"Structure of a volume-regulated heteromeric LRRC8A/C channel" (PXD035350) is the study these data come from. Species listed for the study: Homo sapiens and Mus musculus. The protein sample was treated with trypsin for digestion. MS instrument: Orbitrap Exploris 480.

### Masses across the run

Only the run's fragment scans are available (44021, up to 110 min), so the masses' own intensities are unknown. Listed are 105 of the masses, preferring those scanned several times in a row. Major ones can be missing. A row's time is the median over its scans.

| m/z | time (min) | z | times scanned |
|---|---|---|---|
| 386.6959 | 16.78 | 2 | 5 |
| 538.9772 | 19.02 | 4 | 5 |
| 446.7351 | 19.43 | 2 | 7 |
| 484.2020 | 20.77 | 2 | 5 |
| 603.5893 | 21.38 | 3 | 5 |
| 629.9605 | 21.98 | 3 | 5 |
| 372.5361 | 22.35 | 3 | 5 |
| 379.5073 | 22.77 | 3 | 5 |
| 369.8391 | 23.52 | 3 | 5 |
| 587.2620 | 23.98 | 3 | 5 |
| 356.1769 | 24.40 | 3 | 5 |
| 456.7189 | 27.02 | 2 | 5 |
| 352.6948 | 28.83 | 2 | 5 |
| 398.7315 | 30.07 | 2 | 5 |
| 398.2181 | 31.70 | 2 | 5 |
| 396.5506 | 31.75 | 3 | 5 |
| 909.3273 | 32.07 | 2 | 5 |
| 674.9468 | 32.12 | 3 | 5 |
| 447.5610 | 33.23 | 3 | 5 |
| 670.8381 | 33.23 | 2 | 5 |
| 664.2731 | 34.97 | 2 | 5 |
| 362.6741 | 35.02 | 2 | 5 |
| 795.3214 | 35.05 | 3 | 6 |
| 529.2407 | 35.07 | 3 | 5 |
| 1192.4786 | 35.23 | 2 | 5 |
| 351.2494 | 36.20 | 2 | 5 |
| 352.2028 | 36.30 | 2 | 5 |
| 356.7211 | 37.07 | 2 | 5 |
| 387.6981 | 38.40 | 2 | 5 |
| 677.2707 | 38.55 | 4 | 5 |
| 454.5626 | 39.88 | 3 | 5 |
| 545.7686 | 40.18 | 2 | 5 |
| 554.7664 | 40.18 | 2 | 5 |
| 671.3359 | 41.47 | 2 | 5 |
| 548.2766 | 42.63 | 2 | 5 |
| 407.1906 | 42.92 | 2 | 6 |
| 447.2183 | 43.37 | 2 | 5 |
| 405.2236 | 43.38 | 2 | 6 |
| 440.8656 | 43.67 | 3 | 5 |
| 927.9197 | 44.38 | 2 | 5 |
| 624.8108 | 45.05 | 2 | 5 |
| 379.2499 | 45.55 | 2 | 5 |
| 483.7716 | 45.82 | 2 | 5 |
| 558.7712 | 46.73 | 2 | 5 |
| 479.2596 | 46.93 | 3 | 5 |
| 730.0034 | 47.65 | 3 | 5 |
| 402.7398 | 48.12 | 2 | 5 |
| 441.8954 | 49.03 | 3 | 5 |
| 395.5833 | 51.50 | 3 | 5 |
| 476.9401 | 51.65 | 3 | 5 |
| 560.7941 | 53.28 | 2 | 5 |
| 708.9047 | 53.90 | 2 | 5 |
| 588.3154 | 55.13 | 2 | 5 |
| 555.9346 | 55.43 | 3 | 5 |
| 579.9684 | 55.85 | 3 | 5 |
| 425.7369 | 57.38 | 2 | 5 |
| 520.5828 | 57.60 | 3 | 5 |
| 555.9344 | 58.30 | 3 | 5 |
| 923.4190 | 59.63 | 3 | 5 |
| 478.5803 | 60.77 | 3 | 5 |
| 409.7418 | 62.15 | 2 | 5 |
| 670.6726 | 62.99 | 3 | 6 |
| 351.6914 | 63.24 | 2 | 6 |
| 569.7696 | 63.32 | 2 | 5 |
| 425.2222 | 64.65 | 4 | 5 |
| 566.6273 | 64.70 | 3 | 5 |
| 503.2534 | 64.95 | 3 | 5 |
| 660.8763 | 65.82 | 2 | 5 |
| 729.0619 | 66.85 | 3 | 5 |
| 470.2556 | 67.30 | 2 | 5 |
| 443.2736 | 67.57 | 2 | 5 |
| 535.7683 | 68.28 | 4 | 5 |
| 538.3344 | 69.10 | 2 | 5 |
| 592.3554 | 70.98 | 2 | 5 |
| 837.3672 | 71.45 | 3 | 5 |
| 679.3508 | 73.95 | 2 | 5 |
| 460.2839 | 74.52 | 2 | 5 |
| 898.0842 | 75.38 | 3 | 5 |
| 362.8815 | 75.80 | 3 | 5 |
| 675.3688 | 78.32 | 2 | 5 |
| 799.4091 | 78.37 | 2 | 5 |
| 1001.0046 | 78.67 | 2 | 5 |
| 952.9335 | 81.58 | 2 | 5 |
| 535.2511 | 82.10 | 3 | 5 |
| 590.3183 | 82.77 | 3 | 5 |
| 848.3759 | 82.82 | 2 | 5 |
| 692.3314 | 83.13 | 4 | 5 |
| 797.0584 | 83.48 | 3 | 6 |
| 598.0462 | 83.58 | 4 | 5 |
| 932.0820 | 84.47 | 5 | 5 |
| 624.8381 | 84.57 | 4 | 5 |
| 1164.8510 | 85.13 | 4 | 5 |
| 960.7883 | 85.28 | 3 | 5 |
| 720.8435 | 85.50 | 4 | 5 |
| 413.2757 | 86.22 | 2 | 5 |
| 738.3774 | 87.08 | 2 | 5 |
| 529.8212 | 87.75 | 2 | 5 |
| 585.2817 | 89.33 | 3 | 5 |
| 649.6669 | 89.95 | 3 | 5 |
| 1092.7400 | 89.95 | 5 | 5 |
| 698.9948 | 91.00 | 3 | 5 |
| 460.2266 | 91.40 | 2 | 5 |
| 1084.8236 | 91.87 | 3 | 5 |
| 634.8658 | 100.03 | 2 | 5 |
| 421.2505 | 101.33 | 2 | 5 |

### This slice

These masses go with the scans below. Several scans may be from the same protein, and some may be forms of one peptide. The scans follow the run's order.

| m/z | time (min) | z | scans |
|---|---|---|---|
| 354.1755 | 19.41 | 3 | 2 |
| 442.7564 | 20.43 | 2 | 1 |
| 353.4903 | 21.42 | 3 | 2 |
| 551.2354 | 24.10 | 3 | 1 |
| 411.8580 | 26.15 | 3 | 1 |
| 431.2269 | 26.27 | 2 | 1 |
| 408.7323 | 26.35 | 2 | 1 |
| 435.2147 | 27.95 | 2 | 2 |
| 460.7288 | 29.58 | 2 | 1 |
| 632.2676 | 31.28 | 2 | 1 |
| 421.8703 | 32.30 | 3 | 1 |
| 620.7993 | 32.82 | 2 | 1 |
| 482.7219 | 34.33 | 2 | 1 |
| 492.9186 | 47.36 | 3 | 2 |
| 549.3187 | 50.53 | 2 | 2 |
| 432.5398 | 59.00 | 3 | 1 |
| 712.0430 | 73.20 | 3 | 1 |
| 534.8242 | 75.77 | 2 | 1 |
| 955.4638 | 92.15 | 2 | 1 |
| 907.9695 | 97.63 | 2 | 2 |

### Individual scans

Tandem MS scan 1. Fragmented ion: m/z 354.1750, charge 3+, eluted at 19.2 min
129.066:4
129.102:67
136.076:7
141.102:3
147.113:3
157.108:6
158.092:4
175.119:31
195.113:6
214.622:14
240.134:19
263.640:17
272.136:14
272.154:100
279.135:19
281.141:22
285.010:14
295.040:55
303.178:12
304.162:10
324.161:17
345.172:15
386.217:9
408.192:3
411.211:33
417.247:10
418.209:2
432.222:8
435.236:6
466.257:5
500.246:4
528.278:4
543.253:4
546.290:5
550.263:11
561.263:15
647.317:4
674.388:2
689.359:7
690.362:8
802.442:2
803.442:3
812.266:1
Annotation: none made
Candidate: unidentified

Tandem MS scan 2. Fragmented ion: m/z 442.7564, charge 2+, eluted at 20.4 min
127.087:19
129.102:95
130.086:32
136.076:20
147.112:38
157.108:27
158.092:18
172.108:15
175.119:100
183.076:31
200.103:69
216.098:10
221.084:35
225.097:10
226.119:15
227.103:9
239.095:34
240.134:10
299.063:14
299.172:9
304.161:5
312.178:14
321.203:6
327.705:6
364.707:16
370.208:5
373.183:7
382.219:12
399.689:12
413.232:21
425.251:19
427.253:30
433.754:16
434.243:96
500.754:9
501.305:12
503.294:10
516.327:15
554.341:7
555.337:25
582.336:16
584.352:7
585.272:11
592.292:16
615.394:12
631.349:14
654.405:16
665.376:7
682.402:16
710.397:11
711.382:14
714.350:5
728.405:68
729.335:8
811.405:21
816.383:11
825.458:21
Annotation:
ion	m/z
y1	175.119
prec-17(2+)	434.243
y6	728.405
y1-18	157.108
y1-17	158.092
y6(2+)	364.707
prec-18(2+)	433.754
b5	582.336
a6	682.402
y6-17	711.382
y5	631.349
b3	382.219
b6	710.397
y4	503.294
a5	554.341
y3-17	373.183
Candidate: RPQLSQR
Posterior probability: 0.95
Protein: Protein furry homolog-like (FRYL, O94915)

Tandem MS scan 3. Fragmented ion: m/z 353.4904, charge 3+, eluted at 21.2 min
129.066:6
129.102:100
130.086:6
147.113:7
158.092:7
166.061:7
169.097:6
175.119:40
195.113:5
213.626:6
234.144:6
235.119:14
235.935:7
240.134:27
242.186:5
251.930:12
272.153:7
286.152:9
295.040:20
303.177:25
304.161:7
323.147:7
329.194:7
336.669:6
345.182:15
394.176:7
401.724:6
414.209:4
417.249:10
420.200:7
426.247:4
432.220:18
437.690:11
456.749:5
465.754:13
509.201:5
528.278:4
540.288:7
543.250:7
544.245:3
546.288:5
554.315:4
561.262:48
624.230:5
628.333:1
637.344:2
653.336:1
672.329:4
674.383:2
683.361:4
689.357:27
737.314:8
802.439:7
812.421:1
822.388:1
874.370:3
Annotation:
ion	m/z
y1-18	129.102
y7(2+)	437.690
y6	737.314
y1	147.113
y3	394.176
y1-17	130.086
y2	234.144
y5	624.230
y4	509.201
y7	874.370
Candidate: SPHLDDC(+57.02)SK
Posterior probability: 0.90
Protein: CASP8-associated protein 2 (CASP8AP2, Q9UKL3)
Another precursor seems to contribute: KGALKEEQR, charge 3, m/z 353.54; its peaks: y1 175.119, y2 303.177, y3 432.220, y4 561.262, y5 689.357, y6 802.439

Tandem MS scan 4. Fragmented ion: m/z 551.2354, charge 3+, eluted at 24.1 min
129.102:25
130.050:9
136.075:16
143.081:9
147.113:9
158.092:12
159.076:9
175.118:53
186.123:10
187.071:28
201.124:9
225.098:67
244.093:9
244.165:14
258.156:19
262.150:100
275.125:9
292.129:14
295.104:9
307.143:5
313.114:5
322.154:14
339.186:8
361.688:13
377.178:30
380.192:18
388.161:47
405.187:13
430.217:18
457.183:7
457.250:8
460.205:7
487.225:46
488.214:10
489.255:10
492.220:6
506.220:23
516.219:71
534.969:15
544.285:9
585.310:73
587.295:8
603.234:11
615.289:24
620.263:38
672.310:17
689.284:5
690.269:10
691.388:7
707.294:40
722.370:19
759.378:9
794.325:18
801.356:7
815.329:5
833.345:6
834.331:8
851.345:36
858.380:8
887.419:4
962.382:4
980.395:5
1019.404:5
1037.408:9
Annotation:
ion	m/z
y2	262.150
b4	516.219
b2	225.098
y1	175.118
b3	388.161
y6	707.294
y5	620.263
y8	851.345
y3	377.178
int(GE)	187.071
b5	615.289
y4	506.220
y7	794.325
b6	672.310
imm(Y)	136.075
int(YQ)	292.129
y1-17	158.092
y5-17	603.234
y6-17	690.269
y4-18	488.214
y10	1037.408
int(NE)	244.093
int(GE-28)	159.076
b8	858.380
a5	587.295
b7	801.356
y8-18	833.345
y10-18	1019.404
y9	980.395
y6-18	689.284
y9-18	962.382
Candidate: SHYQVGEGSSNEDSR
Posterior probability: 0.99
Protein: CASP8-associated protein 2 (CASP8AP2, Q9UKL3)

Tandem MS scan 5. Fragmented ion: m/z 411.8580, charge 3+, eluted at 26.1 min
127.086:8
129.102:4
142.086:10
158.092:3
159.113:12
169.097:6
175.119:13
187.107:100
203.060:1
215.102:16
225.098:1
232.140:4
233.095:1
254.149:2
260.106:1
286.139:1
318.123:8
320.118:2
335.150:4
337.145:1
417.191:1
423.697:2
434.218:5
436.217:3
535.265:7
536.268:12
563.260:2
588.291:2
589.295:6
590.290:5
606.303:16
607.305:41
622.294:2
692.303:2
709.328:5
Annotation:
ion	m/z
b2	187.107
y1	175.119
a2	159.113
b2-18	169.097
y6	709.328
y2	232.140
y1-17	158.092
y6-17	692.303
y5	622.294
y7(2+)	423.697
int(SH)	225.098
Candidate: SVNSHSFQDGR
Posterior probability: 0.99
Protein: CASP8-associated protein 2 (CASP8AP2, Q9UKL3)

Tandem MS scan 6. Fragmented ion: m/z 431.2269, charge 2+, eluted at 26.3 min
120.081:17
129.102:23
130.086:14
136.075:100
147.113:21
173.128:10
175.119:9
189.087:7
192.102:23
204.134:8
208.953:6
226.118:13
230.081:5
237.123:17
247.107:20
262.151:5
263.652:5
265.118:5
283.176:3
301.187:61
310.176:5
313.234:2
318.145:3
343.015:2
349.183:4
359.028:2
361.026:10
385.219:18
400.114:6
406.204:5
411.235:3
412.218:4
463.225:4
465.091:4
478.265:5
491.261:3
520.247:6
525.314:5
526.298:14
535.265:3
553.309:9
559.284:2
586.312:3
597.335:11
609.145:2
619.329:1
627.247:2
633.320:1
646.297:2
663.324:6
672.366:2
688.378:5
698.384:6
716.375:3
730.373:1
Annotation:
ion	m/z
imm(Y)	136.075
y3	301.187
y1-18	129.102
y1	147.113
b2-18	247.107
a2	237.123
y5	526.298
y1-17	130.086
int(PQ)	226.118
y6	597.335
y2	204.134
y7	698.384
y5(2+)	263.652
b2	265.118
y4-17	412.218
y3-18	283.176
y4-18	411.235
b3-18	318.145
Candidate: YTAPQPGK
Posterior probability: 0.99
Protein: Filamin-A (FLNA, P21333)

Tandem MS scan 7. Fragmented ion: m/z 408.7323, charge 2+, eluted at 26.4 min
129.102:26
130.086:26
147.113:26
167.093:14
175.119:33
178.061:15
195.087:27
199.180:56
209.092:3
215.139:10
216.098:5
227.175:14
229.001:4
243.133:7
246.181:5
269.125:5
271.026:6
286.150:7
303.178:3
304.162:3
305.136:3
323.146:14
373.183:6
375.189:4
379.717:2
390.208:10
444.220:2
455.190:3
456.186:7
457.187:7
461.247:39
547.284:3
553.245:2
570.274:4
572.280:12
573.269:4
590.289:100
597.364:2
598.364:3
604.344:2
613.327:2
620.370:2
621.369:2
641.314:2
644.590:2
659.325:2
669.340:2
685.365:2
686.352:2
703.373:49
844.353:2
Annotation:
ion	m/z
y5	590.289
a2	199.180
y6	703.373
y4	461.247
y1	175.119
b2	227.175
y5-18	572.280
y3	390.208
int(LE-28)	215.139
y2-17	286.150
int(LE)	243.133
y3-17	373.183
int(SQ)	216.098
y2	303.178
y6-18	685.365
y4-17	444.220
y6-17	686.352
Candidate: ILEASQR
Posterior probability: 0.99
Protein: CASP8-associated protein 2 (CASP8AP2, Q9UKL3)

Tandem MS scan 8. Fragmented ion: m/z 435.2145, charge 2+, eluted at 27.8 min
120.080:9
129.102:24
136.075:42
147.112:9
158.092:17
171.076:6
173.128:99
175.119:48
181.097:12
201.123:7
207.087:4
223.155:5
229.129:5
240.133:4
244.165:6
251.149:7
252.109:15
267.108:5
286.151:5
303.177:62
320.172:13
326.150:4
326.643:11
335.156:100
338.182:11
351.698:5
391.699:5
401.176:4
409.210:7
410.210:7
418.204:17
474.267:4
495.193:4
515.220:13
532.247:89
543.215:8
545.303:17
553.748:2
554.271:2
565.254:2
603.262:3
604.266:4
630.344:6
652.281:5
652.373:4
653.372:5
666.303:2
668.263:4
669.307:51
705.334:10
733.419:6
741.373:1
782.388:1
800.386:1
Annotation:
ion	m/z
y4	532.247
y2	303.177
y1	175.119
y3	418.204
y1-17	158.092
b3-18	320.172
y4-17	515.220
b3	338.182
b2	251.149
y2-17	286.151
a2	223.155
y3-17	401.176
Candidate: HLSNDQR
Posterior probability: 0.90
Protein: Rho GTPase-activating protein 25 (Arhgap25, Q8BYW1, Mus musculus)

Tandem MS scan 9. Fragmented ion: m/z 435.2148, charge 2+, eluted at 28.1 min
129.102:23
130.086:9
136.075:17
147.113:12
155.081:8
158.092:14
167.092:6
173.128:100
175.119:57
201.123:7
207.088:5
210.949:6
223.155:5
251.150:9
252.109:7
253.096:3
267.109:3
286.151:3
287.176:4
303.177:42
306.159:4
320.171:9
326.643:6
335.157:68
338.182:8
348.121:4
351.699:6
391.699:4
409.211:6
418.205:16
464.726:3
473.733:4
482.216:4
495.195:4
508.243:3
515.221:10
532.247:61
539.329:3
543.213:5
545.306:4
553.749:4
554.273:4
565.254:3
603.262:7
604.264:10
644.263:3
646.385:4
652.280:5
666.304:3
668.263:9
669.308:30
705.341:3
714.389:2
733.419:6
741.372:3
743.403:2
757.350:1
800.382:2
Same precursor as scan 8 and at about the same time. Recurring here: that scan's b2, b3, y1, y2, y3 and y4.
Annotation:
ion	m/z
y4	532.247
y1	175.119
y2	303.177
y3	418.205
y1-17	158.092
y4-17	515.221
b2	251.150
b3-18	320.171
b3	338.182
a2	223.155
y2-17	286.151
Candidate: HLSNDQR
Posterior probability: 0.90
Protein: Rho GTPase-activating protein 25 (Arhgap25, Q8BYW1, Mus musculus)

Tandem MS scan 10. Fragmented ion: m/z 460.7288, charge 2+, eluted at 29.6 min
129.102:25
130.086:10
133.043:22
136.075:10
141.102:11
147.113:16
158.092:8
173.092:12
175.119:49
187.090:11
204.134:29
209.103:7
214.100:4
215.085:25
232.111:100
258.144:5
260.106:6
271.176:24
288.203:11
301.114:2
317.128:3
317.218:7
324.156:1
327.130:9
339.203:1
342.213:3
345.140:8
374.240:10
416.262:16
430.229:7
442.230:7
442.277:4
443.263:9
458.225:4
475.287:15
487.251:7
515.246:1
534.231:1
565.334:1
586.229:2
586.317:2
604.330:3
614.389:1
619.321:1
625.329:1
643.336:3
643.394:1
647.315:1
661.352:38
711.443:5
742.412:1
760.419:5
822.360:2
Annotation:
ion	m/z
a2	232.111
y7	661.352
y2	204.134
y1-18	129.102
a1	133.043
y1	147.113
y5	475.287
y1-17	130.086
y4	374.240
int(GETG)	345.140
y3	317.218
b2	260.106
y8	760.419
y7-18	643.336
y6	604.330
b3	317.128
b6-18	586.229
y6-18	586.317
y8-18	742.412
Candidate: C(+57.02)VGETGIGK
Posterior probability: 0.95
Protein: Septin-11 (SEPTIN11, Q9NVA2) (or a close relative)

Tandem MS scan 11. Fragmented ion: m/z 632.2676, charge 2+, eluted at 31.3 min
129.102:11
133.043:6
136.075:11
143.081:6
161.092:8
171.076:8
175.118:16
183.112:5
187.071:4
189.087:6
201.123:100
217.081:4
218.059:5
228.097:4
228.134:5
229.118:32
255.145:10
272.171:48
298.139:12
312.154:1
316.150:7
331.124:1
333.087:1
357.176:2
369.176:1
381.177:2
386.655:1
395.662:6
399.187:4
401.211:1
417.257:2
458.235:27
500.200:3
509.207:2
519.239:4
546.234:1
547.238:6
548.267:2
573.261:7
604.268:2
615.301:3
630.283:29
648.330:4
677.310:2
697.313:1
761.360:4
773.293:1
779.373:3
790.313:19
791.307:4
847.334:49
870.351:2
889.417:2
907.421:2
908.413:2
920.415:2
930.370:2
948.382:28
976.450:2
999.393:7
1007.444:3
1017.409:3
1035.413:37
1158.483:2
Annotation:
ion	m/z
a2	201.123
y8	847.334
y2	272.171
y10	1035.413
b2	229.118
y6	630.283
y9	948.382
y4	458.235
y7	790.313
y1	175.118
b3-18	298.139
y2-17	255.145
int(ST-18)	171.076
int(ST-28)	161.092
y5	573.261
b3	316.150
int(ST)	189.087
imm(C(cam))	133.043
y7(2+)	395.662
int(GC(+57.02))	218.059
int(GE)	187.071
b4-18	399.187
y10-18	1017.409
y9-18	930.370
y10-18(2+)	509.207
int(C(+57.02)GD)	333.087
y3	401.211
y7-18(2+)	386.655
y7-17	773.293
Candidate: DLSTGC(+57.02)GDGEPR
Posterior probability: 0.99
Protein: CASP8-associated protein 2 (CASP8AP2, Q9UKL3)

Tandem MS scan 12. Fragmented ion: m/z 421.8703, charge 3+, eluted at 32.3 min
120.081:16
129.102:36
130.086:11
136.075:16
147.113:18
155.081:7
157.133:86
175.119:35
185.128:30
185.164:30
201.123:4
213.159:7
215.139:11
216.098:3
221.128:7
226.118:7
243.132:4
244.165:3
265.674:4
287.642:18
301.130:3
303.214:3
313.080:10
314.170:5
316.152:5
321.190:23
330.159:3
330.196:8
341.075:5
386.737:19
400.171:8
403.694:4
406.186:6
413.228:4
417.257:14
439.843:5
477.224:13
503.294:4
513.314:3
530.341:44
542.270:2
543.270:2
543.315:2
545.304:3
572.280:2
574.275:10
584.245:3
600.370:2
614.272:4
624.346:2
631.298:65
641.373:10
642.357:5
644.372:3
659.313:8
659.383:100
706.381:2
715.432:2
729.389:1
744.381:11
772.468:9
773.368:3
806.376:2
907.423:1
Annotation:
ion	m/z
y1-18	129.102
y1	147.113
imm(F)	120.081
y1-17	130.086
y6	659.313
b7-18(2+)	406.186
y7(2+)	403.694
a2	216.098
y6(2+)	330.159
y5	572.280
y7	806.376
y8	907.423
Candidate: NEITFSHNSSK
Posterior probability: 0.90
Protein: CASP8-associated protein 2 (CASP8AP2, Q9UKL3)

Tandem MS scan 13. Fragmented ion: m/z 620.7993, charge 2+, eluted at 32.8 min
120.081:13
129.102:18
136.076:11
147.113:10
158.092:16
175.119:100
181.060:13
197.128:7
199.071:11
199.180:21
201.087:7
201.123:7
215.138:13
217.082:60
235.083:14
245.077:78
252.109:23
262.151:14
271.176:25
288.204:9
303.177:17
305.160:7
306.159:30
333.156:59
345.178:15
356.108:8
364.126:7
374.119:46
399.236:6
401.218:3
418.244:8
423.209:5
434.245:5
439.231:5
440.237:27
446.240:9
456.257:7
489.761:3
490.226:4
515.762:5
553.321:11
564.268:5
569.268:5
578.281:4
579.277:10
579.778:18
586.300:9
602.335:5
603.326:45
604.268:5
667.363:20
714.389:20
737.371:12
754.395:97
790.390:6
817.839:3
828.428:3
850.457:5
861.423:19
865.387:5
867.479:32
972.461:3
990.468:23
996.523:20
Annotation:
ion	m/z
y1	175.119
y6	754.395
b2	245.077
a2	217.082
b3	374.119
y7	867.479
y3	440.237
y8	996.523
y5	667.363
y2	303.177
y1-17	158.092
y6-17	737.371
y4	553.321
b3-18	356.108
int(IS)	201.123
y7(2+)	434.245
y3-17	423.209
y7-17	850.457
y8-18(2+)	489.761
Candidate: DEEISNLHQR
Posterior probability: 0.99
Protein: CASP8-associated protein 2 (CASP8AP2, Q9UKL3)

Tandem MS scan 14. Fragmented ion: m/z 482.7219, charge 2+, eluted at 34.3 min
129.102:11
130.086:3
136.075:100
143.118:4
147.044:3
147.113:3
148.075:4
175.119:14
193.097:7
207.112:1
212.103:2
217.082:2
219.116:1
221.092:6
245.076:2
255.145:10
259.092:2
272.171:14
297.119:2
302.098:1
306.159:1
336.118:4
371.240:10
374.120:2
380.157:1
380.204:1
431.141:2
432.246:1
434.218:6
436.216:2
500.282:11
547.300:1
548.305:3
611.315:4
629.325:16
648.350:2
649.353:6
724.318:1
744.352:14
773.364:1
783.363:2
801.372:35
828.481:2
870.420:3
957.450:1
Annotation:
ion	m/z
imm(Y)	136.075
y7	801.372
y5	629.325
y2	272.171
y1	175.119
y6	744.352
y4	500.282
y2-17	255.145
y3	371.240
a2	193.097
b2	221.092
y5-18	611.315
b3	336.118
int(DE)	245.076
y7-18	783.363
int(DE-28)	217.082
int(EE)	259.092
int(GDEE)	431.141
int(DEE)	374.120
int(GDE)	302.098
y5-18(2+)	306.159
Candidate: YGDEEVPR
Posterior probability: 0.99
Protein: Filamin-A (FLNA, P21333)

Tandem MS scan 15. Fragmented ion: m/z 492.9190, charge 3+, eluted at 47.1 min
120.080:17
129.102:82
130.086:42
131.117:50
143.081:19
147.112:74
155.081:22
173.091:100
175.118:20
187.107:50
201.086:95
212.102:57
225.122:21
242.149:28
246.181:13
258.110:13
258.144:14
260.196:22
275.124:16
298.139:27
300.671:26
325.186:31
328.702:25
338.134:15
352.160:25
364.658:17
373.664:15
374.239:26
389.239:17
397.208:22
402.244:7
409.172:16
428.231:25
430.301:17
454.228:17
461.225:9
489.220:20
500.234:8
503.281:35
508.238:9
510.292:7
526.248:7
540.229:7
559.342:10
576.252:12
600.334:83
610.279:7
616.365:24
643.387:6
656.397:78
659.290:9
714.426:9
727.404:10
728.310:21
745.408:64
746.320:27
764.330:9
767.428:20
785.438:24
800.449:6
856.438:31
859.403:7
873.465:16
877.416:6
Annotation:
ion	m/z
y5	600.334
y1-18	129.102
y1	147.112
a2	187.107
y1-17	130.086
y4	503.281
int(LPN)	325.186
b7-18	746.320
y5(2+)	300.671
b3	352.160
b4	489.220
y3	389.239
int(PNLE)	454.228
b7-18(2+)	373.664
y2-18	258.144
b5	576.252
b6-18	659.290
a4	461.225
b7	764.330
b8-18	859.403
y7	800.449
b8	877.416
Candidate: DVHHSTSLPNLEK
Posterior probability: 0.99
Protein: CASP8-associated protein 2 (CASP8AP2, Q9UKL3)
Another precursor seems to contribute: LQELEGAVK, charge 2, m/z 493.78; its peaks: b2 242.149, y2 246.181, y4 374.239, y6 616.365, y7 745.408, y8 873.465

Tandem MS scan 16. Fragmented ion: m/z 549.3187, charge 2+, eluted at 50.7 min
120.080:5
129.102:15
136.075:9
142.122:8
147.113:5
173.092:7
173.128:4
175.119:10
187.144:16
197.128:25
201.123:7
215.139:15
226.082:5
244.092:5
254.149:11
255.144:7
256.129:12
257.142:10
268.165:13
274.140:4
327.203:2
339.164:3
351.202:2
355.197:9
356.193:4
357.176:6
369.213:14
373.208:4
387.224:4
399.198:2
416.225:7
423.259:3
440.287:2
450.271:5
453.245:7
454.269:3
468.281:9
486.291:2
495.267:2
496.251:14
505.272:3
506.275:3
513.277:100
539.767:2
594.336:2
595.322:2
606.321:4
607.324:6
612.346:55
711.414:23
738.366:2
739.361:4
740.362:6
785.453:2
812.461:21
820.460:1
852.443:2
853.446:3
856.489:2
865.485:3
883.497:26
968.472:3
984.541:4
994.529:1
Annotation:
ion	m/z
y5	513.277
y6	612.346
y9	883.497
b2-18	197.128
y7	711.414
y8	812.461
a2	187.144
b2	215.139
y5-17	496.251
b4-18	369.213
b3-18	268.165
int(TAT-18)	256.129
y1	175.119
y5(2+)	257.142
b5-18	468.281
y4	416.225
int(TV)	201.123
int(TA)	173.092
int(TV-28)	173.128
b4	387.224
y10	984.541
int(TATV)	373.208
int(TAT)	274.140
int(PPSG)	339.164
y9-18	865.485
y5-18	495.267
y4-17	399.198
b5	486.291
y6-17	595.322
y6-18	594.336
Candidate: LTATVVPPSGR
Posterior probability: 0.99
Protein: Filamin-A (FLNA, P21333)

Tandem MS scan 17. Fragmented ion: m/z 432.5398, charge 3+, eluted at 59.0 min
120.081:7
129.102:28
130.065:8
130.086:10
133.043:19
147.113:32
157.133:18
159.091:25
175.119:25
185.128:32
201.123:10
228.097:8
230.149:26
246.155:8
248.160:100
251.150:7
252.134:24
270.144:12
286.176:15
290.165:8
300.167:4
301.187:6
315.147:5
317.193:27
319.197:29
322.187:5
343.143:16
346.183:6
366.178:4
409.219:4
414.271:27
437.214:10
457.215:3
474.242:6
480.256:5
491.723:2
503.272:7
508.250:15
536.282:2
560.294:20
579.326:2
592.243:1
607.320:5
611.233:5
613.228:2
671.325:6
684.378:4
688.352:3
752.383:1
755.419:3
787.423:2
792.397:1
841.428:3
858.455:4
Annotation: none made
Candidate: no reliable match
Some peaks fit a peptide that may have been co-isolated: ADLHAVQGWAAR, charge 3, m/z 432.23; its peaks: y1 175.119, y2 246.155, y3 317.193, b4 437.214, y4 503.272, b5 508.250, y5 560.294, b6 607.320, y6 688.352, y7 787.423, b8 792.397, y8 858.455

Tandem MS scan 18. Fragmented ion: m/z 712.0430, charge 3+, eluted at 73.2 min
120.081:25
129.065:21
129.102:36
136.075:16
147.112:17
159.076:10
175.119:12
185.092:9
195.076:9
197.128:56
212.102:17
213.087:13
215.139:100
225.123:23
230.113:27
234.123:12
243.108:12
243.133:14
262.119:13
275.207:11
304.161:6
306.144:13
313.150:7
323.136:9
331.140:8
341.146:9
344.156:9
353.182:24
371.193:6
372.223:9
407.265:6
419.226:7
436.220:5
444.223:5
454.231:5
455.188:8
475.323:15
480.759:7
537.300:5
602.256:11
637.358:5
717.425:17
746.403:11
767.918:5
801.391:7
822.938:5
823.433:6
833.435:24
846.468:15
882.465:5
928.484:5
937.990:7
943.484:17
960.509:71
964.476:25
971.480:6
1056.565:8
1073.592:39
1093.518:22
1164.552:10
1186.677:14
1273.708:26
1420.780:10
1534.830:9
Annotation:
ion	m/z
a2	215.139
y8	960.509
y9	1073.592
y1-18	129.102
int(QT)	230.113
y11	1273.708
imm(F)	120.081
b3-18	353.182
b2-18	225.123
y1	147.112
y8-17	943.484
int(QT-18)	212.102
y6	717.425
y7	846.468
y4	475.323
b2	243.133
y10	1186.677
int(NF)	262.119
int(QN)	243.108
int(NF-28)	234.123
y2	275.207
y12	1420.780
int(TQN)	344.156
y13	1534.830
y9-17	1056.565
y16-17(2+)	937.990
y8(2+)	480.759
y14-17(2+)	823.433
b3	371.193
y11(2+)	637.358
y15(2+)	882.465
y13(2+)	767.918
y14-18(2+)	822.938
b4-18	454.231
y9(2+)	537.300
Candidate: EIQTQNFSLINENQSLKK
Posterior probability: 0.99
Protein: CASP8-associated protein 2 (CASP8AP2, Q9UKL3)
Another precursor seems to contribute: TGTAEMSSILEER, charge 2, m/z 712.34; its peaks: b2 159.076, y1 175.119, y2 304.161, y6 746.403, y7 833.435, y8 964.476, y9 1093.518, y10 1164.552

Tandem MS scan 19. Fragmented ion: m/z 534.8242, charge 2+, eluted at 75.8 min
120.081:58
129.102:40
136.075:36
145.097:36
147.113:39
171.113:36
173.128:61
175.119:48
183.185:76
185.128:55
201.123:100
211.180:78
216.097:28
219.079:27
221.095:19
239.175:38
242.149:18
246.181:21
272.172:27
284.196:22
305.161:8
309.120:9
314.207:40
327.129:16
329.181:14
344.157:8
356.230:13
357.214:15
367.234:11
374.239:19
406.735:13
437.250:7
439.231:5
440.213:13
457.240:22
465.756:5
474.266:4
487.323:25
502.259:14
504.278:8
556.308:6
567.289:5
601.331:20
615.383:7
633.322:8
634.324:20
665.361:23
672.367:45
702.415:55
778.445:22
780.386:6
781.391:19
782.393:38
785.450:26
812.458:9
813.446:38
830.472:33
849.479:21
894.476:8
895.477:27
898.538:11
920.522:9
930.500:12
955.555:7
Annotation:
ion	m/z
y1	175.119
y6	672.367
b2	171.113
y2	272.172
y7	785.450
b3	284.196
y5	601.331
y4	502.259
y8	898.538
Candidate: VALLAVTEPR
Posterior probability: 0.99
Protein: CASP8-associated protein 2 (CASP8AP2, Q9UKL3)

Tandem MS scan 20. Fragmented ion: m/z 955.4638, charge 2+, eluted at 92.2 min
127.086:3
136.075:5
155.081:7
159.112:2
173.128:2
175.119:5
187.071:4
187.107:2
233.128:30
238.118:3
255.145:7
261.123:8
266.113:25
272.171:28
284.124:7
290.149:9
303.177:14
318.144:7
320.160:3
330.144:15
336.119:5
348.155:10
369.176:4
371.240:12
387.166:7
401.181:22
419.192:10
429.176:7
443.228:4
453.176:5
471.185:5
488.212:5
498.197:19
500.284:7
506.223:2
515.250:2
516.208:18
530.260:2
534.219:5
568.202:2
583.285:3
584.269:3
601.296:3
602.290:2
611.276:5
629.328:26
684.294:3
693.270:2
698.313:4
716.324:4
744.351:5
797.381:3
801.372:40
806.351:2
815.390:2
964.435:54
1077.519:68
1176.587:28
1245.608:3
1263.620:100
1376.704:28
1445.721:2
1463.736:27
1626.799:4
Against scan 14, this peptide measures about 945.48 Da heavier. Shared peaks include that scan's y1, y2, y3, y4, y5, y6 and y7.
Annotation:
ion	m/z
y11	1263.620
y9	1077.519
y8	964.435
y7	801.372
int(PY-28)	233.128
y2	272.171
y12	1376.704
y10	1176.587
y13	1463.736
y5	629.328
b3-18	266.113
b5-18	516.208
int(PYS-18)	330.144
y3	371.240
int(PYS)	348.155
int(PY)	261.123
y2-17	255.145
y4	500.284
int(GPY)	318.144
b4-18	429.176
b3	284.124
int(GP)	155.081
y1	175.119
int(YGD)	336.119
b5	534.219
y6	744.351
imm(Y)	136.075
b2	187.071
y14	1626.799
b7-18	716.324
int(GP-28)	127.086
y11-18	1245.608
int(SV)	187.107
y13-18	1445.721
a5	506.223
b8-18	815.390
int(SV-28)	159.112
y9-18(2+)	530.260
Candidate: EGPYSISVLYGDEEVPR
Posterior probability: 0.99
Protein: Filamin-A (FLNA, P21333)

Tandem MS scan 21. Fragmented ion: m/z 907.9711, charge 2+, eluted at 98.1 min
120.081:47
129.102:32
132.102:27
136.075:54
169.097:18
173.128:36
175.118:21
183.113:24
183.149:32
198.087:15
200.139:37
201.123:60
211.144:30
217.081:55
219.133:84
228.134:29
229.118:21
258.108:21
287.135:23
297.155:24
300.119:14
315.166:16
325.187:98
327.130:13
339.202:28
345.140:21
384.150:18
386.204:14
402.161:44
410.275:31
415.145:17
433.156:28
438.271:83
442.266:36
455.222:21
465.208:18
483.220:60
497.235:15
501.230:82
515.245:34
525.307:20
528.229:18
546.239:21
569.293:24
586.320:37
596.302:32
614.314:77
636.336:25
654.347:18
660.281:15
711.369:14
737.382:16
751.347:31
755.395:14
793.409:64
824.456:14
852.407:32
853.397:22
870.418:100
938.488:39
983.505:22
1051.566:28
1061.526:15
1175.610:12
Annotation:
ion	m/z
int(PIN)	325.187
y2	219.133
int(IPIN)	438.271
b6	501.230
b7	614.314
y2-18	201.123
b6-18	483.220
b10	938.488
a7	586.320
a2	129.102
b7-18	596.302
int(SETD)	433.156
b11	1051.566
y1	132.102
b4-18	297.155
int(GSAA)	287.135
int(AAD)	258.108
int(SAAD)	345.140
int(PINISE)	654.347
b4	315.166
b5	386.204
b9	824.456
b8	711.369
Candidate: VGSAADIPINISETDLSL
Posterior probability: 0.99
Protein: Filamin-A (FLNA, P21333)

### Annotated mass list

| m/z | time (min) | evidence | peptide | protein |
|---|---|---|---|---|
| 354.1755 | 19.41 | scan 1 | unknown | - |
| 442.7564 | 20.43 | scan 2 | RPQLSQR | FRYL |
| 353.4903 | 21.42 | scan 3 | SPHLDDC(+57.02)SK | CASP8AP2 |
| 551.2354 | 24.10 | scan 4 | SHYQVGEGSSNEDSR | CASP8AP2 |
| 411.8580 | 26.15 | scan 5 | SVNSHSFQDGR | CASP8AP2 |
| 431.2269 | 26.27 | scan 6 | YTAPQPGK | FLNA |
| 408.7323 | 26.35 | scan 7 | ILEASQR | CASP8AP2 |
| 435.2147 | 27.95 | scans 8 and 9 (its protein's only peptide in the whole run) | HLSNDQR | Arhgap25 (rests on one peptide) |
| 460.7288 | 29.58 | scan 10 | C(+57.02)VGETGIGK | SEPTIN11 (or a close relative) |
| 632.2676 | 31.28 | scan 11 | DLSTGC(+57.02)GDGEPR | CASP8AP2 |
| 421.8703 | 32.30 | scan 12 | NEITFSHNSSK | CASP8AP2 |
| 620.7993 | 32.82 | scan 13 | DEEISNLHQR | CASP8AP2 |
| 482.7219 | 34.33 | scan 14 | YGDEEVPR | FLNA |
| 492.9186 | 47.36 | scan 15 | DVHHSTSLPNLEK | CASP8AP2 |
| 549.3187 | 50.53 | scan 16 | LTATVVPPSGR | FLNA |
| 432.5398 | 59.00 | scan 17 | unknown | - |
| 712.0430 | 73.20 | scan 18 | EIQTQNFSLINENQSLKK | CASP8AP2 |
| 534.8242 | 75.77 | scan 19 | VALLAVTEPR | CASP8AP2 |
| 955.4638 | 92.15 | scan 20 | EGPYSISVLYGDEEVPR | FLNA |
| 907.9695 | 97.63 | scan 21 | VGSAADIPINISETDLSL | FLNA |

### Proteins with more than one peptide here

- Scans 3, 4, 5, 7, 11, 12, 13, 15, 18 and 19: 10 peptides of CASP8-associated protein 2 (CASP8AP2, Q9UKL3). These scans cover residues 96-113, 130-139, 168-176, 188-200, 230-244, 265-283, 395-405, 422-432 and 636-645 of its 1982 residues.
- Scans 6, 14, 16, 20 and 21: 5 peptides of Filamin-A (FLNA, P21333). These scans cover residues 1516-1532, 1712-1719 and 1965-1993 of its 2647 residues.